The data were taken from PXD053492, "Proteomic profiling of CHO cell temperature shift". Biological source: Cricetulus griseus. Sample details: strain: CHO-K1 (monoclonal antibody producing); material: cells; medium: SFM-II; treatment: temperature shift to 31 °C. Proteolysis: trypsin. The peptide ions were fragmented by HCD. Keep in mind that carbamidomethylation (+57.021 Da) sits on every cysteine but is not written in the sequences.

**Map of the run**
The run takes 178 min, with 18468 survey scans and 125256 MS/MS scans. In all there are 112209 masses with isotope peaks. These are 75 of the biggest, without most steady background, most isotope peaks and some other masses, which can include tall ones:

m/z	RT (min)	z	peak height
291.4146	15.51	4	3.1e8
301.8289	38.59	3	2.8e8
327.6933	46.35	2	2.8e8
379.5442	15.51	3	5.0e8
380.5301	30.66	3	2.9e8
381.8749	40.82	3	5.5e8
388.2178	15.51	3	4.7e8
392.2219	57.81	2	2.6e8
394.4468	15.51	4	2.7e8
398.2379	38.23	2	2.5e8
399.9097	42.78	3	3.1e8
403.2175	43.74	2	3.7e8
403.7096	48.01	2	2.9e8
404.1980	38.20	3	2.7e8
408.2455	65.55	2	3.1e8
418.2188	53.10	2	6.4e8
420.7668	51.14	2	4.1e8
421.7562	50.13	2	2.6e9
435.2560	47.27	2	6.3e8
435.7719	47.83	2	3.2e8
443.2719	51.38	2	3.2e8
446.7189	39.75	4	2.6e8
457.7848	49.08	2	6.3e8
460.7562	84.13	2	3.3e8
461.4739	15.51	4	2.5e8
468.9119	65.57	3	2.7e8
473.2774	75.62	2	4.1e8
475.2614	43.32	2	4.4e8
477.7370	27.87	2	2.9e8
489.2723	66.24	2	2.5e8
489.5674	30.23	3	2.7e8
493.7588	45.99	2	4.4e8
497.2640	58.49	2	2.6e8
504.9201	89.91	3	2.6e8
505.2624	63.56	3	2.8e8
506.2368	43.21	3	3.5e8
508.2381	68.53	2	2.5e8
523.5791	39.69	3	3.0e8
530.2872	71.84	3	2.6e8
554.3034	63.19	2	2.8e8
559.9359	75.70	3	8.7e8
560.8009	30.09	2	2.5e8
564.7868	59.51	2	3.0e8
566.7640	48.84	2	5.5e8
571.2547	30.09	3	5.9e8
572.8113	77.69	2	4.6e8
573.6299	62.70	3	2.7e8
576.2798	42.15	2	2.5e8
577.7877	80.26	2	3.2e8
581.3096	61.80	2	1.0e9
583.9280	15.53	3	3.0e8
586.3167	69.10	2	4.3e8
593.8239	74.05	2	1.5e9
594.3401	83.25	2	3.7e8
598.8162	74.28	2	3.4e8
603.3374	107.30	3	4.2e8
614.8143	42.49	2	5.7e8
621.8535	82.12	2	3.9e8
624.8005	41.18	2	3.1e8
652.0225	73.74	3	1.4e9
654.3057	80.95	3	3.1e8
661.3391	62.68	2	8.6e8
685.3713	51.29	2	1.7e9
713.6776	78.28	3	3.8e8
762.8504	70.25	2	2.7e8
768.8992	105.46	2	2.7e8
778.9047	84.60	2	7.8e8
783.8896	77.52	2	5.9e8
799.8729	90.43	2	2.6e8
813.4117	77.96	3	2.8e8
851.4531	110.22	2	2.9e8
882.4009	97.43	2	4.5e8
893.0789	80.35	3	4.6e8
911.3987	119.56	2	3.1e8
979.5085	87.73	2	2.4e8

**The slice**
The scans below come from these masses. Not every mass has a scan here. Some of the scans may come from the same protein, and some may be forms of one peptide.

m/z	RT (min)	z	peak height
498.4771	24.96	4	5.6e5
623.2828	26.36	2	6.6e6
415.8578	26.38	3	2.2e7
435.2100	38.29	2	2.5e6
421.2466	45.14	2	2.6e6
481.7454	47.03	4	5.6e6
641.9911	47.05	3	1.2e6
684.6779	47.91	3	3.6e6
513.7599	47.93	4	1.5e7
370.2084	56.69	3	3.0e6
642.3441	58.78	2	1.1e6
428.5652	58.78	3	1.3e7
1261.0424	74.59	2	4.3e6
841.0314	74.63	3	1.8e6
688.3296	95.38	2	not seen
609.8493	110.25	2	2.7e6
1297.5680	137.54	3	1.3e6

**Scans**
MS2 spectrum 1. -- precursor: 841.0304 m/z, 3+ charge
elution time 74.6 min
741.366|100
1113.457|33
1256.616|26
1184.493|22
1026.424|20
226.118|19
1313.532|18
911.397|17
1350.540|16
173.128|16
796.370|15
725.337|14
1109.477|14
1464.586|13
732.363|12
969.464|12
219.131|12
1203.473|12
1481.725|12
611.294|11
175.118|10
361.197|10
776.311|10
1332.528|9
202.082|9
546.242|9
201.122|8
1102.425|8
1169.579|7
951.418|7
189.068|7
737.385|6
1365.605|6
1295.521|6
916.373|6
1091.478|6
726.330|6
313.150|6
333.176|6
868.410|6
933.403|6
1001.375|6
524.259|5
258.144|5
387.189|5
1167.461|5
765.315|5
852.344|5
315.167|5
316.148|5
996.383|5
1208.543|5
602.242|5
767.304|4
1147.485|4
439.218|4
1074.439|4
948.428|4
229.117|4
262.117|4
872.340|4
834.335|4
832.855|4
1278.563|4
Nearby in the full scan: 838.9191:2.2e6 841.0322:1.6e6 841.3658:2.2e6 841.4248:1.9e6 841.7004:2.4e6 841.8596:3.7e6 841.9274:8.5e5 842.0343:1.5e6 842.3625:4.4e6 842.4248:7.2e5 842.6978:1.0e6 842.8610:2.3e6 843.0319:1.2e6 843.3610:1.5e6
Explained peaks:
175.118 y1+ +R
361.197 y2+ +W
524.259 y3+ +Y
611.294 y4+ +S
725.337 y5+ +N
796.370 y6+ +A
911.397 y7+ +D
1026.424 y8+ +D
1113.457 y9+ +S
1184.493 y10+ +A
1313.532 y11+ +E
765.315 b8+
852.344 b9+ +S
951.418 b10+ +V
1109.477 b12+ +TG
1208.543 b13+ +V
1167.461 y10-NH3+
1295.521 y11-H2O+
834.335 b9-H2O+
933.403 b10-H2O+
1091.478 b12-H2O+
202.082 internal GSG
258.144 internal VTG
315.167 internal QSV
387.189 internal TGVE
Rank 1: YGSGSGQQSVTGVEASDDANSYWR [confident, 99%]
Further peaks fit a co-eluting peptide: TVPQSSLTMGQLYEK (2+), giving b2+ 201.122, y3+ 439.218, y6+ 737.385, y8+ 969.464, y10+ 1169.579, y11+ 1256.616, y13+ 1481.725

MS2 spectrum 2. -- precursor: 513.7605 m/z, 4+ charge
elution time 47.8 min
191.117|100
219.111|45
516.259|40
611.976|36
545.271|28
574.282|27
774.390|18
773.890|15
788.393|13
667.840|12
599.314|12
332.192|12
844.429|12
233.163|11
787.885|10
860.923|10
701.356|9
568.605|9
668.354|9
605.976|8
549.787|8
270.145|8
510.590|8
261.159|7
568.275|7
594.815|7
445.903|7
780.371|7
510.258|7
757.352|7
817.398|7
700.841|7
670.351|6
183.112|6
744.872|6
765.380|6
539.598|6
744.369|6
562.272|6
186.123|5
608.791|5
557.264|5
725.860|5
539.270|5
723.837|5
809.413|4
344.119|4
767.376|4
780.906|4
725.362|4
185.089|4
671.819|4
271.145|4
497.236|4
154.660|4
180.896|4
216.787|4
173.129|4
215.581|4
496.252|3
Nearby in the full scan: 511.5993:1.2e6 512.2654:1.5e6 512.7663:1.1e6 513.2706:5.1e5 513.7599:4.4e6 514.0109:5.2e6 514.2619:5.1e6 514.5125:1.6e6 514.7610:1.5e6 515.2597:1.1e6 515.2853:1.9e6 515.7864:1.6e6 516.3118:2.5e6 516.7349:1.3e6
Explained peaks:
549.787 y10++
599.314 y11++ +V
667.840 y12++ +H
725.362 y13++ +D
773.890 y14++ +P
516.259 y14+++
817.398 y15++ +S
545.271 y15+++
611.976 y17+++ +LS
219.111 b2+ +AF
332.192 b3+ +L
860.923 b16++
574.282 b16+++
765.380 y14-NH3++
191.117 a2+
185.089 internal SP
186.123 internal GK
233.163 internal FL-CO
261.159 internal FL
344.119 internal NGN(deam)G
497.236 internal PINGN(deam)
725.860 y13++ M+1
774.390 y14++ M+1
Rank 1: AFLSSPDHVNRPINGN(deam)GKQ [possible, 55%]; else AFLSSPDHVNRPIN(deam)GNGKQ [unlikely, 35%]; else AFLSSPDHVN(deam)RPINGNGKQ [unlikely, 5%]
The peaks do not settle the modification site.

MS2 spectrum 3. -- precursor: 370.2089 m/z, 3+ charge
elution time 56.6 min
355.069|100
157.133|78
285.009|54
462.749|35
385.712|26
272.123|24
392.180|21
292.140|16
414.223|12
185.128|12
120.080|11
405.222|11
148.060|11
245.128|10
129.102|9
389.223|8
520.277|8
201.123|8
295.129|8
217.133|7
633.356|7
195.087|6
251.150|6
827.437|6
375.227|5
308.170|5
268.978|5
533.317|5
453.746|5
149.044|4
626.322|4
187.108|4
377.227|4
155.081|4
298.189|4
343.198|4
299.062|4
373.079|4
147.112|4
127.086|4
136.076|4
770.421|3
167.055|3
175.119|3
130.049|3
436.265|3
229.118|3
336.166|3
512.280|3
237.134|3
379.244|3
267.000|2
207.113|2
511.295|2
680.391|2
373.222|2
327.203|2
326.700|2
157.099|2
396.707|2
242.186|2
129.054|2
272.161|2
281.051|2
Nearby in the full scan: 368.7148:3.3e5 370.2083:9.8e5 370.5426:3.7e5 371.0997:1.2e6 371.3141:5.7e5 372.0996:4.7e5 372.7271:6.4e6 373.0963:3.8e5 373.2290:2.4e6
Explained peaks:
148.060 y1+ +E
295.129 y2+ +F
392.180 y3+ +P
520.277 y4+ +K
633.356 y5+ +L
770.421 y6+ +H
385.712 y6++
827.437 y7+ +G
414.223 y7++
462.749 y8++ +P
185.128 b2+ +AL
130.049 y1-H2O+
405.222 y7-H2O++
453.746 y8-H2O++
157.133 a2+
127.086 internal PG-CO
155.081 internal PG
195.087 internal GH
217.133 internal PF-CO
242.186 internal LK
245.128 internal PF
251.150 internal HL
292.140 internal PGH
308.170 internal GHL
373.222 internal KPF
379.244 internal HLK
436.265 internal GHLK
533.317 internal PGHLK
120.080 imm(F)
Rank 1: ALPGHLKPFE [confident, 99%]

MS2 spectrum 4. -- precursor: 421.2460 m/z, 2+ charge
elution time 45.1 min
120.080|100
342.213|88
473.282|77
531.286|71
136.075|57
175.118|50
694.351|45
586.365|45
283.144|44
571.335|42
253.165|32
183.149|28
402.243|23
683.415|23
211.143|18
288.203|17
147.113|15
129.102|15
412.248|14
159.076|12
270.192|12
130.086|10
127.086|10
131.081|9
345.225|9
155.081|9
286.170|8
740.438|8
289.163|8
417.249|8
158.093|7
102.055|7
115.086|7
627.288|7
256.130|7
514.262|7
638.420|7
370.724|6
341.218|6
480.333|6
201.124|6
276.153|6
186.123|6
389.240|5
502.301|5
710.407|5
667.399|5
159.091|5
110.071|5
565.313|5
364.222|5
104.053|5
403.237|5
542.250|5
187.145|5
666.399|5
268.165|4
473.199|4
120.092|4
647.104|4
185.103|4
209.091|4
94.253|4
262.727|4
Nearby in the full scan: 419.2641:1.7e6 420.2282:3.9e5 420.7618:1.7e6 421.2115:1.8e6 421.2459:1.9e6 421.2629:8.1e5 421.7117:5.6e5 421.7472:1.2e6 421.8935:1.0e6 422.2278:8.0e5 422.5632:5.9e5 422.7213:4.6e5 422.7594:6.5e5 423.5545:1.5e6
Explained peaks:
175.118 y1+ +R
288.203 y2+ +L
345.225 y3+ +G
473.282 y4+ +Q
586.365 y5+ +I
155.081 b2+ +GP
256.130 b3+ +T
158.093 y1-NH3+
270.192 y2-H2O+
127.086 a2+
412.248 prec-H2O++
Rank 1: GPTIQGLR [confident, 99%]

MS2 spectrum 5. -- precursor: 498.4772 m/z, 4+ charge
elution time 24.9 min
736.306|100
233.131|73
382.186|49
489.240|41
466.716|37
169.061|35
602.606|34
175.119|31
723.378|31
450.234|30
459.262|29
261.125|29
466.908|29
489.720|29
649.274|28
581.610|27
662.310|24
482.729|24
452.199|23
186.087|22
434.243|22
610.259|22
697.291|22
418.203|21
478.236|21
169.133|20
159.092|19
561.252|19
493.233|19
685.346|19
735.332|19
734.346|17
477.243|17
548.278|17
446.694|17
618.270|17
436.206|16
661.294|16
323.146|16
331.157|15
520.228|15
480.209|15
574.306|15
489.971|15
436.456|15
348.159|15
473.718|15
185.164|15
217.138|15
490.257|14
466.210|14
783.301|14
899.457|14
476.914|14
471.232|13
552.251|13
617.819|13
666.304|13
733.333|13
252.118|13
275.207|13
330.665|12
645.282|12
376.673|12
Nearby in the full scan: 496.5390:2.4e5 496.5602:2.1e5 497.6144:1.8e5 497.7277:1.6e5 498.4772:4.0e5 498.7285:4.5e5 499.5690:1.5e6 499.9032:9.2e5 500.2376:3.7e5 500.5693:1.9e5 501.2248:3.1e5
Explained peaks:
434.243 y3+ +TWK
548.278 y4+ +N
685.346 y5+ +H
471.232 y8++ +ANA
602.606 y16+++
186.087 b2+ +GQ
323.146 b3+ +H
446.694 b8++
561.252 b11++ +ASA
618.270 b12++ +N
169.061 b2-NH3+
645.282 b13-NH3++
159.092 imm(W)
Rank 1: GQHEVHGM(ox)ASANAHNTWK [confident, 99%]

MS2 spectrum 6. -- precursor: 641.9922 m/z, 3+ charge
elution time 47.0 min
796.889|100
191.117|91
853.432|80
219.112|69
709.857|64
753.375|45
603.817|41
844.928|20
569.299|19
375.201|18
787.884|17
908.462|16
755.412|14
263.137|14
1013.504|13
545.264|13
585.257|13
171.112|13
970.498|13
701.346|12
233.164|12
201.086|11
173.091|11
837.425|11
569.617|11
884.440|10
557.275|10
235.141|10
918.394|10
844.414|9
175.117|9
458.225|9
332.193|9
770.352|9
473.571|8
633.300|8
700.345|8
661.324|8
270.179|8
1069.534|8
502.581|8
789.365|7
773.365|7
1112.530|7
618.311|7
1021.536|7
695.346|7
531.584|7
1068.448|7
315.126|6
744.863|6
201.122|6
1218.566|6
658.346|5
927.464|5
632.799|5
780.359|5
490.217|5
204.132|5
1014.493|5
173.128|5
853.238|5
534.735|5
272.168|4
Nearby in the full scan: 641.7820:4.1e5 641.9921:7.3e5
Explained peaks:
204.132 y2+ +GK
375.201 y4+ +GN
490.217 y5+ +N(deam)
700.345 y7+ +PI
970.498 y9+ +NR
603.817 y11++ +HV
709.857 y13++ +PD
753.375 y14++ +S
796.889 y15++ +S
853.432 y16++ +L
618.311 y17+++ +F
219.112 b2+ +AF
332.193 b3+ +L
661.324 b12++
701.346 y13-NH3++
744.863 y14-NH3++
787.884 y15-H2O++
844.414 y16-H2O++
844.928 y16-NH3++
191.117 a2+
173.128 internal LS-CO
201.122 internal LS
Rank 1: AFLSSPDHVNRPIN(deam)GNGK [probable, 95%]

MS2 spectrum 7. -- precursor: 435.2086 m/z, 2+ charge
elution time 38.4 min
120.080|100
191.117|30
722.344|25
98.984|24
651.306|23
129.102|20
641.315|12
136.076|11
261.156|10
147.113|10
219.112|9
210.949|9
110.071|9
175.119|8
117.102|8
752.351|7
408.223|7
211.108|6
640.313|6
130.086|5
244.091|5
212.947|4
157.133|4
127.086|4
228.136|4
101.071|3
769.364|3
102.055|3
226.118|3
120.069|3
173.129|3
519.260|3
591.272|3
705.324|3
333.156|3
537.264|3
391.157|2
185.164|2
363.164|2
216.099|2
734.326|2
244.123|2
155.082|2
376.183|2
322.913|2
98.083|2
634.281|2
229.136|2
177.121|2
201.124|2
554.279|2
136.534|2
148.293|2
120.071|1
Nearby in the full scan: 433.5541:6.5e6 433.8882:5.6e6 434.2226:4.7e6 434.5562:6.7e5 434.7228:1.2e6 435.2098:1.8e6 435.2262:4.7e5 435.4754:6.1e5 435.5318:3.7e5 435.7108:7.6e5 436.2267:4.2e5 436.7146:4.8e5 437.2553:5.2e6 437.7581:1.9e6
Explained peaks:
147.113 y1+ +K
261.156 y2+ +N
408.223 y3+ +F
537.264 y4+ +E
651.306 y5+ +N
722.344 y6+ +A
219.112 b2+ +FA
333.156 b3+ +N
129.102 y1-H2O+
130.086 y1-NH3+
519.260 y4-H2O+
634.281 y5-NH3+
705.324 y6-NH3+
191.117 a2+
216.099 internal NE-CO
244.091 internal NE
391.157 internal NEF
102.055 imm(E)
120.080 imm(F)
Rank 1: FANEFNK [confident, 99%]

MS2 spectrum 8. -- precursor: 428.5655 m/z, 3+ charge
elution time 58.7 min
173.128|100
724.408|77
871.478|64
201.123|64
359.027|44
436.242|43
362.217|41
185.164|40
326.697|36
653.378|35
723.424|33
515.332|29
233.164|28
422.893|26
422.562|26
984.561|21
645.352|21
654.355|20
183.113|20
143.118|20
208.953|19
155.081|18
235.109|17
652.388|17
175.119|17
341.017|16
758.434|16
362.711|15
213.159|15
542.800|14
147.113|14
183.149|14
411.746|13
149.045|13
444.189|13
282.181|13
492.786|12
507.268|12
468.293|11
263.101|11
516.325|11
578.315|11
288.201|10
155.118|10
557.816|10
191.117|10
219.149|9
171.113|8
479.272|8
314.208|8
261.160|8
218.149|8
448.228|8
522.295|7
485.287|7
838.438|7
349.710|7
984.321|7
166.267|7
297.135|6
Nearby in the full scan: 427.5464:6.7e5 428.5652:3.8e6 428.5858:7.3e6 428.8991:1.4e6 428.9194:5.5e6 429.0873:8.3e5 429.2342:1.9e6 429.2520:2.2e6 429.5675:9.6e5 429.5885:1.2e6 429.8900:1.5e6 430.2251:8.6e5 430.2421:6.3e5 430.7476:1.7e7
Explained peaks:
175.119 y1+ +R
288.201 y2+ +L
515.332 y4+ +NI
652.388 y5+ +H
326.697 y5++
723.424 y6+ +A
362.217 y6++
411.746 y7++ +V
485.287 y8++ +F
542.800 y9++ +D
578.315 y10++ +A
444.189 b4-H2O+
422.562 prec-H2O+++
422.893 prec-NH3+++
Rank 1: QADFVAHNILR [confident, 99%]

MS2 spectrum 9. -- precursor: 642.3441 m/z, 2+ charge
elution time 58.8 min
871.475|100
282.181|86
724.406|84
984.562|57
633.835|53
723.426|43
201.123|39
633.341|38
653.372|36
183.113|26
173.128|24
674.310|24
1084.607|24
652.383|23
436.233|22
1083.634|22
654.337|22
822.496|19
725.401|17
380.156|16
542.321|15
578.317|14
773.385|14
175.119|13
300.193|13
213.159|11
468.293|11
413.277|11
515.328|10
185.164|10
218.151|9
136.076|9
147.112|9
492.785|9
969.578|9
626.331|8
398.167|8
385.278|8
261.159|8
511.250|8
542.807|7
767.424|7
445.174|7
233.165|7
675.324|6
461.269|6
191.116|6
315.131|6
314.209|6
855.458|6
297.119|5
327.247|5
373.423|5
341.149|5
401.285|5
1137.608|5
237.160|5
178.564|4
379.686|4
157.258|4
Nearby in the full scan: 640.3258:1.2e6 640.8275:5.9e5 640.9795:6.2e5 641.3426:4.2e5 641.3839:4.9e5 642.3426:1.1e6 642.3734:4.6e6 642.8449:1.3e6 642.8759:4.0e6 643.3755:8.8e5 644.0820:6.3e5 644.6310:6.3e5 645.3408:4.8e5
The same neutral mass as scan 8, at another charge and at about the same time. Recurring here: scan 8's y1+, y4+, y5+, y6+, y9++ and y10++.
Explained peaks:
175.119 y1+ +R
401.285 y3+ +IL
515.328 y4+ +N
652.383 y5+ +H
723.426 y6+ +A
822.496 y7+ +V
969.578 y8+ +F
1084.607 y9+ +D
542.807 y9++
578.317 y10++ +A
315.131 b3+ +QAD
1137.608 y10-H2O+
297.119 b3-H2O+
445.174 b4-NH3+
633.341 prec-H2O++
633.835 prec-NH3++
436.233 internal AHNI
Rank 1: QADFVAHNILR [confident, 99%]

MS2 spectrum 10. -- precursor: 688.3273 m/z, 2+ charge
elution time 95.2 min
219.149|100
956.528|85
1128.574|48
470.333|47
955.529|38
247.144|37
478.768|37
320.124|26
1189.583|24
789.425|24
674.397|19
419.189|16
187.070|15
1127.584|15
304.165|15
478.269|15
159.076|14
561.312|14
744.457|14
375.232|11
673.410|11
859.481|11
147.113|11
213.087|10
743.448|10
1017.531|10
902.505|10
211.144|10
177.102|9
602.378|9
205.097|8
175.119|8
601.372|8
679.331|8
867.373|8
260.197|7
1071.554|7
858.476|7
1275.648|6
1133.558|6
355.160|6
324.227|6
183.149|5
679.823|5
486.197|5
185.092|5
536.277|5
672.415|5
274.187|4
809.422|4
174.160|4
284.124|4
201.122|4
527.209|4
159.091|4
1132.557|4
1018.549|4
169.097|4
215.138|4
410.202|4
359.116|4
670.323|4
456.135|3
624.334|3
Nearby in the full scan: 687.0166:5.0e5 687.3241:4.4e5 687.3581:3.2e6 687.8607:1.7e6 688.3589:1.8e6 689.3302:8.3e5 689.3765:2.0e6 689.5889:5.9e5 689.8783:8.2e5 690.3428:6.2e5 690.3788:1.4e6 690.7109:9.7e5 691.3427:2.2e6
Explained peaks:
175.119 y1+ +R
274.187 y2+ +V
375.232 y3+ +T
561.312 y4+ +W
674.397 y5+ +L
789.425 y6+ +D
902.505 y7+ +L
1017.531 y8+ +D
1132.557 y9+ +D
1189.583 y10+ +G
187.070 b2+ +GE
359.116 b4+ +GD
456.135 b5-H2O+
159.076 a2+
679.331 prec-H2O++
679.823 prec-NH3++
159.091 imm(W)
Rank 1: GEGDDLDLWTVR [confident, 99%]

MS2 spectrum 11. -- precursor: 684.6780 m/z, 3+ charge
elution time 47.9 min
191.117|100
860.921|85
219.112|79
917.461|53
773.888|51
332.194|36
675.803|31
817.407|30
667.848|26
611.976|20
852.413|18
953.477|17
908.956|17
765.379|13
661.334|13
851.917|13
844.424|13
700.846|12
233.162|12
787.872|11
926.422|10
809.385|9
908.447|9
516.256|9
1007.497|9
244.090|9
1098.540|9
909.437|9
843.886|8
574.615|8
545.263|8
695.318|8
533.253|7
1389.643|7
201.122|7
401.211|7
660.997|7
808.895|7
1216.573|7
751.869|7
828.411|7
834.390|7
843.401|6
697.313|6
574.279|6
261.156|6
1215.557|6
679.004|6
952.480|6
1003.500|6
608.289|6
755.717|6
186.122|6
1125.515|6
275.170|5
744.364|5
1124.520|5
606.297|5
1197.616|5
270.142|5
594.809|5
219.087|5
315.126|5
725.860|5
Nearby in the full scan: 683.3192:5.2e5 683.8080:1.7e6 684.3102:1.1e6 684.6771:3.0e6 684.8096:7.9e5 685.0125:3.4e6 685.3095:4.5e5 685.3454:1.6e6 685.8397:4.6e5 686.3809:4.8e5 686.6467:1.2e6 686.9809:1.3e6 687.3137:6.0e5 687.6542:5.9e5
Compared with scan 6, the neutral mass is about 128.06 Da heavier. Recurring here: that scan's b2+, b3+ and b12++. Shifted by that mass, divided by the ion's charge: scan 6's y7+ to 828.411 (y8+ here), y11++ to 667.848 (y12++ here), y13++ to 773.888 (y14++ here), y14++ to 817.407 (y15++ here), y16++ to 917.461 (y17++ here).
Explained peaks:
275.170 y2+ +KQ
828.411 y8+
667.848 y12++
773.888 y14++ +PD
817.407 y15++ +S
574.279 y16+++ +S
917.461 y17++ +L
611.976 y17+++
660.997 y18+++ +F
219.112 b2+ +AF
332.194 b3+ +L
661.334 b12++
860.921 b16++
953.477 b18++ +GK
765.379 y14-NH3++
808.895 y15-NH3++
908.447 y17-H2O++
908.956 y17-NH3++
851.917 b16-H2O++
852.413 b16-NH3++
191.117 a2+
679.004 prec-NH3+++
186.122 internal GK
201.122 internal LS
574.615 y16+++ M+1
Rank 1: AFLSSPDHVNRPINGN(deam)GKQ [likely, 80%]; else AFLSSPDHVNRPIN(deam)GNGKQ [unlikely, 15%]
The peaks do not settle the modification site.

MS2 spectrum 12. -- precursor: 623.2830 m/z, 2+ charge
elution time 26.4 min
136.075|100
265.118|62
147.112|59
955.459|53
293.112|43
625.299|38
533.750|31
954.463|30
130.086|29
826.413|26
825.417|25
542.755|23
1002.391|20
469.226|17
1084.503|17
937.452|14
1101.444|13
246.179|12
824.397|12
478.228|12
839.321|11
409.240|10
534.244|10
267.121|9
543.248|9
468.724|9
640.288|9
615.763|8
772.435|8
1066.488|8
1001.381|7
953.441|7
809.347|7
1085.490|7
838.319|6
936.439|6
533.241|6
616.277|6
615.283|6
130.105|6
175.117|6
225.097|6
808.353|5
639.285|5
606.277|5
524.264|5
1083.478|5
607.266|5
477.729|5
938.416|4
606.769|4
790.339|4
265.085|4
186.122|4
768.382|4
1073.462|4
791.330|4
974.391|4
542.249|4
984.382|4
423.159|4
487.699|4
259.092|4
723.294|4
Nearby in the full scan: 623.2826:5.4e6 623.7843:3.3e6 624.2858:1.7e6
Explained peaks:
147.112 y1+ +K
246.179 y2+ +V
409.240 y3+ +Y
524.264 y4+ +D
639.285 y5+ +D
824.397 y7+ +GK
953.441 y8+ +E
293.112 b2+ +YE
607.266 b5+ +EGK
130.086 y1-NH3+
936.439 y8-NH3+
468.724 y8-NH3++
533.241 y9-NH3++
265.118 a2+
136.075 imm(Y)
Rank 1: YEEGKDDYVK [confident, 99%]

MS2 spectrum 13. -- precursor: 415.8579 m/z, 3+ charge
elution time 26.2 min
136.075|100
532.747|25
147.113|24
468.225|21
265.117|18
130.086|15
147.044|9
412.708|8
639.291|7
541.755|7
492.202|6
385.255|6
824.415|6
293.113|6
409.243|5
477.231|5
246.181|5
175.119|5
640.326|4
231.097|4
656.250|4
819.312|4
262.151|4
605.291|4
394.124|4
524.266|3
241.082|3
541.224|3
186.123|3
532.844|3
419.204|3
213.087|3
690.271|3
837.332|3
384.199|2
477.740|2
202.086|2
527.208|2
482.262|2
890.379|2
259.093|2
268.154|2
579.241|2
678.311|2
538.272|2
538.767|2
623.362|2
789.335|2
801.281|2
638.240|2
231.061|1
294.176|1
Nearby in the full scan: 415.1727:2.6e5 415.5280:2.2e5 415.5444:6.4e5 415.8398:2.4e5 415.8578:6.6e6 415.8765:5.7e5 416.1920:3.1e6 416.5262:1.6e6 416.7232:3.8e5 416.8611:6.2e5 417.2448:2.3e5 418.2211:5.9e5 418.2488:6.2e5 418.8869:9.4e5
Same neutral mass as scan 12, in a different charge state and at about the same time. Shared peaks include scan 12's b2+, y1+, y2+, y3+, y4+, y5+ and y7+.
Explained peaks:
147.113 y1+ +K
246.181 y2+ +V
409.243 y3+ +Y
524.266 y4+ +D
639.291 y5+ +D
384.199 y6++ +K
824.415 y7+ +G
412.708 y7++
477.231 y8++ +E
541.755 y9++ +E
293.113 b2+ +YE
837.332 b7+
130.086 y1-NH3+
468.225 y8-H2O++
532.747 y9-H2O++
819.312 b7-H2O+
541.224 b9-H2O++
265.117 a2+
186.123 internal GK
231.061 internal DD
231.097 internal EE-CO
241.082 internal EE-H2O
259.093 internal EE
394.124 internal DDY
136.075 imm(Y)
Rank 1: YEEGKDDYVK [confident, 99%]

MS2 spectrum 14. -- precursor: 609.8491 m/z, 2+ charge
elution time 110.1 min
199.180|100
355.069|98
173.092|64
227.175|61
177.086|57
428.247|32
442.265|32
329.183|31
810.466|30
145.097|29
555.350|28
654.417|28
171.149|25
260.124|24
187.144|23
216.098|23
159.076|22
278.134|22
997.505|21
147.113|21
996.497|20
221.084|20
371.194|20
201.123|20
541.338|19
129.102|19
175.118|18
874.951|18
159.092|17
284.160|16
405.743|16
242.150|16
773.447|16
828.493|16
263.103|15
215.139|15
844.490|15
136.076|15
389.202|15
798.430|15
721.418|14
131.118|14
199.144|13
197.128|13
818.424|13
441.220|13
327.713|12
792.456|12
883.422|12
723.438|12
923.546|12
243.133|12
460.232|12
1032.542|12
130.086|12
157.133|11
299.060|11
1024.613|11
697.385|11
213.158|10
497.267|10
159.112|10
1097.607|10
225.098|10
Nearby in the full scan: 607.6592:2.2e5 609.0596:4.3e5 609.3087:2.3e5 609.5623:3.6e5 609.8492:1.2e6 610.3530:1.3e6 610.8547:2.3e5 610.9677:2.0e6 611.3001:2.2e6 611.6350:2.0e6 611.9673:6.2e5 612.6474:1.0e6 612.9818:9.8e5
Explained peaks: none made
Rank 1: not identified

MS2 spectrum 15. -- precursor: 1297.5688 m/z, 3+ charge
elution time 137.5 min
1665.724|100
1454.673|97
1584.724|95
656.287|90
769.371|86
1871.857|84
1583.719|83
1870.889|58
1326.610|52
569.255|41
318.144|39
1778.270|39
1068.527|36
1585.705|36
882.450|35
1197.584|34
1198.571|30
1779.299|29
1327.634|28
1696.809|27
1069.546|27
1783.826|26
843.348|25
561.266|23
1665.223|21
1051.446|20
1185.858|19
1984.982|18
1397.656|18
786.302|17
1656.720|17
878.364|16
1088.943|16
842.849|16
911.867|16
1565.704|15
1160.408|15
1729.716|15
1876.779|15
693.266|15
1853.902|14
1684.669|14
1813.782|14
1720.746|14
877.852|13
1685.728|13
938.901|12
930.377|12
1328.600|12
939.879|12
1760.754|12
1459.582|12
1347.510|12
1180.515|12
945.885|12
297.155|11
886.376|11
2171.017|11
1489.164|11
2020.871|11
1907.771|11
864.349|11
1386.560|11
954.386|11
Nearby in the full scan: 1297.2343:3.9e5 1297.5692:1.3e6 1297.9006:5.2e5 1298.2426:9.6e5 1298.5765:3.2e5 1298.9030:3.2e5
Explained peaks:
569.255 y5+
656.287 y6+ +S
769.371 y7+ +L
882.450 y8+ +I
1068.527 y9+ +W
1197.584 y10+ +E
1326.610 y11+ +E
1397.656 y12+ +A
1454.673 y13+ +G
1583.719 y14+ +E
1696.809 y15+ +I
1783.826 y16+ +S
1870.889 y17+ +S
1665.724 y28++
1729.716 y29++ +Q
1778.270 y30++ +P
1813.782 y31++ +A
561.266 b5+
1907.771 b15+
954.386 b15++
1565.704 y14-H2O+
1656.720 y28-H2O++
1720.746 y29-H2O++
318.144 b3-H2O+
1088.943 b18-H2O++
297.155 internal APQ
1584.724 y14+ M+1
Rank 1: YTAPQPEQ(deam)CMFHDDWISSIEGAEEWILSGSYDK [possible, 60%]; else YTAPQPEQCMFHDDWISSIEGAEEWILSGSYDK selected as M+1 [unlikely, 20%]
Either deamidation, or the instrument picked a heavier isotope.

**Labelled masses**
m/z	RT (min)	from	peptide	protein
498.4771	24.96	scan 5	GQHEVHGM(ox)ASANAHNTWK	Sdf2l1
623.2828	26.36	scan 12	YEEGKDDYVK	Gstp1
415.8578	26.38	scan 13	YEEGKDDYVK	Gstp1
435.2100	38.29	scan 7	FANEFNK	Bphl
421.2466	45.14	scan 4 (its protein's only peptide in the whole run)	GPTIQGLR	Cct8l2 (rests on one peptide)
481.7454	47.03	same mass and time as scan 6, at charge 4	AFLSSPDHVNRPIN(deam)GNGK	Gstp1
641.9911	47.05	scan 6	AFLSSPDHVNRPIN(deam)GNGK	Gstp1
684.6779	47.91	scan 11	AFLSSPDHVNRPINGN(deam)GKQ (site uncertain)	Gstp1
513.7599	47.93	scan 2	AFLSSPDHVNRPINGN(deam)GKQ (site uncertain)	Gstp1
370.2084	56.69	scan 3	ALPGHLKPFE	Gstp1
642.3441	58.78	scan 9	QADFVAHNILR	Gmps
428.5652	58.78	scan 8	QADFVAHNILR	Gmps
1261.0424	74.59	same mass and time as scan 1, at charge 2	YGSGSGQQSVTGVEASDDANSYWR	Sdf2l1
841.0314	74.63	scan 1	YGSGSGQQSVTGVEASDDANSYWR	Sdf2l1
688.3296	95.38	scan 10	GEGDDLDLWTVR	Sdf2l1
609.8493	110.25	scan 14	no label	-
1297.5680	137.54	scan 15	YTAPQPEQ(deam)CMFHDDWISSIEGAEEWILSGSYDK (uncertain)	Wdr12

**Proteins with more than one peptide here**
- Scans 1, 5 and 10: 3 peptides of Stromal cell-derived factor 2-like 1 (Sdf2l1, A0A8C2MYW4). These scans cover residues 59-82, 136-147 and 183-200 of its 220 residues.
- Scans 2, 3, 6, 11, 12 and 13: 4 peptides of Glutathione S-transferase (Gstp1, A0A8C2MT86). These scans cover residues 112-131 and 192-210 of its 210 residues.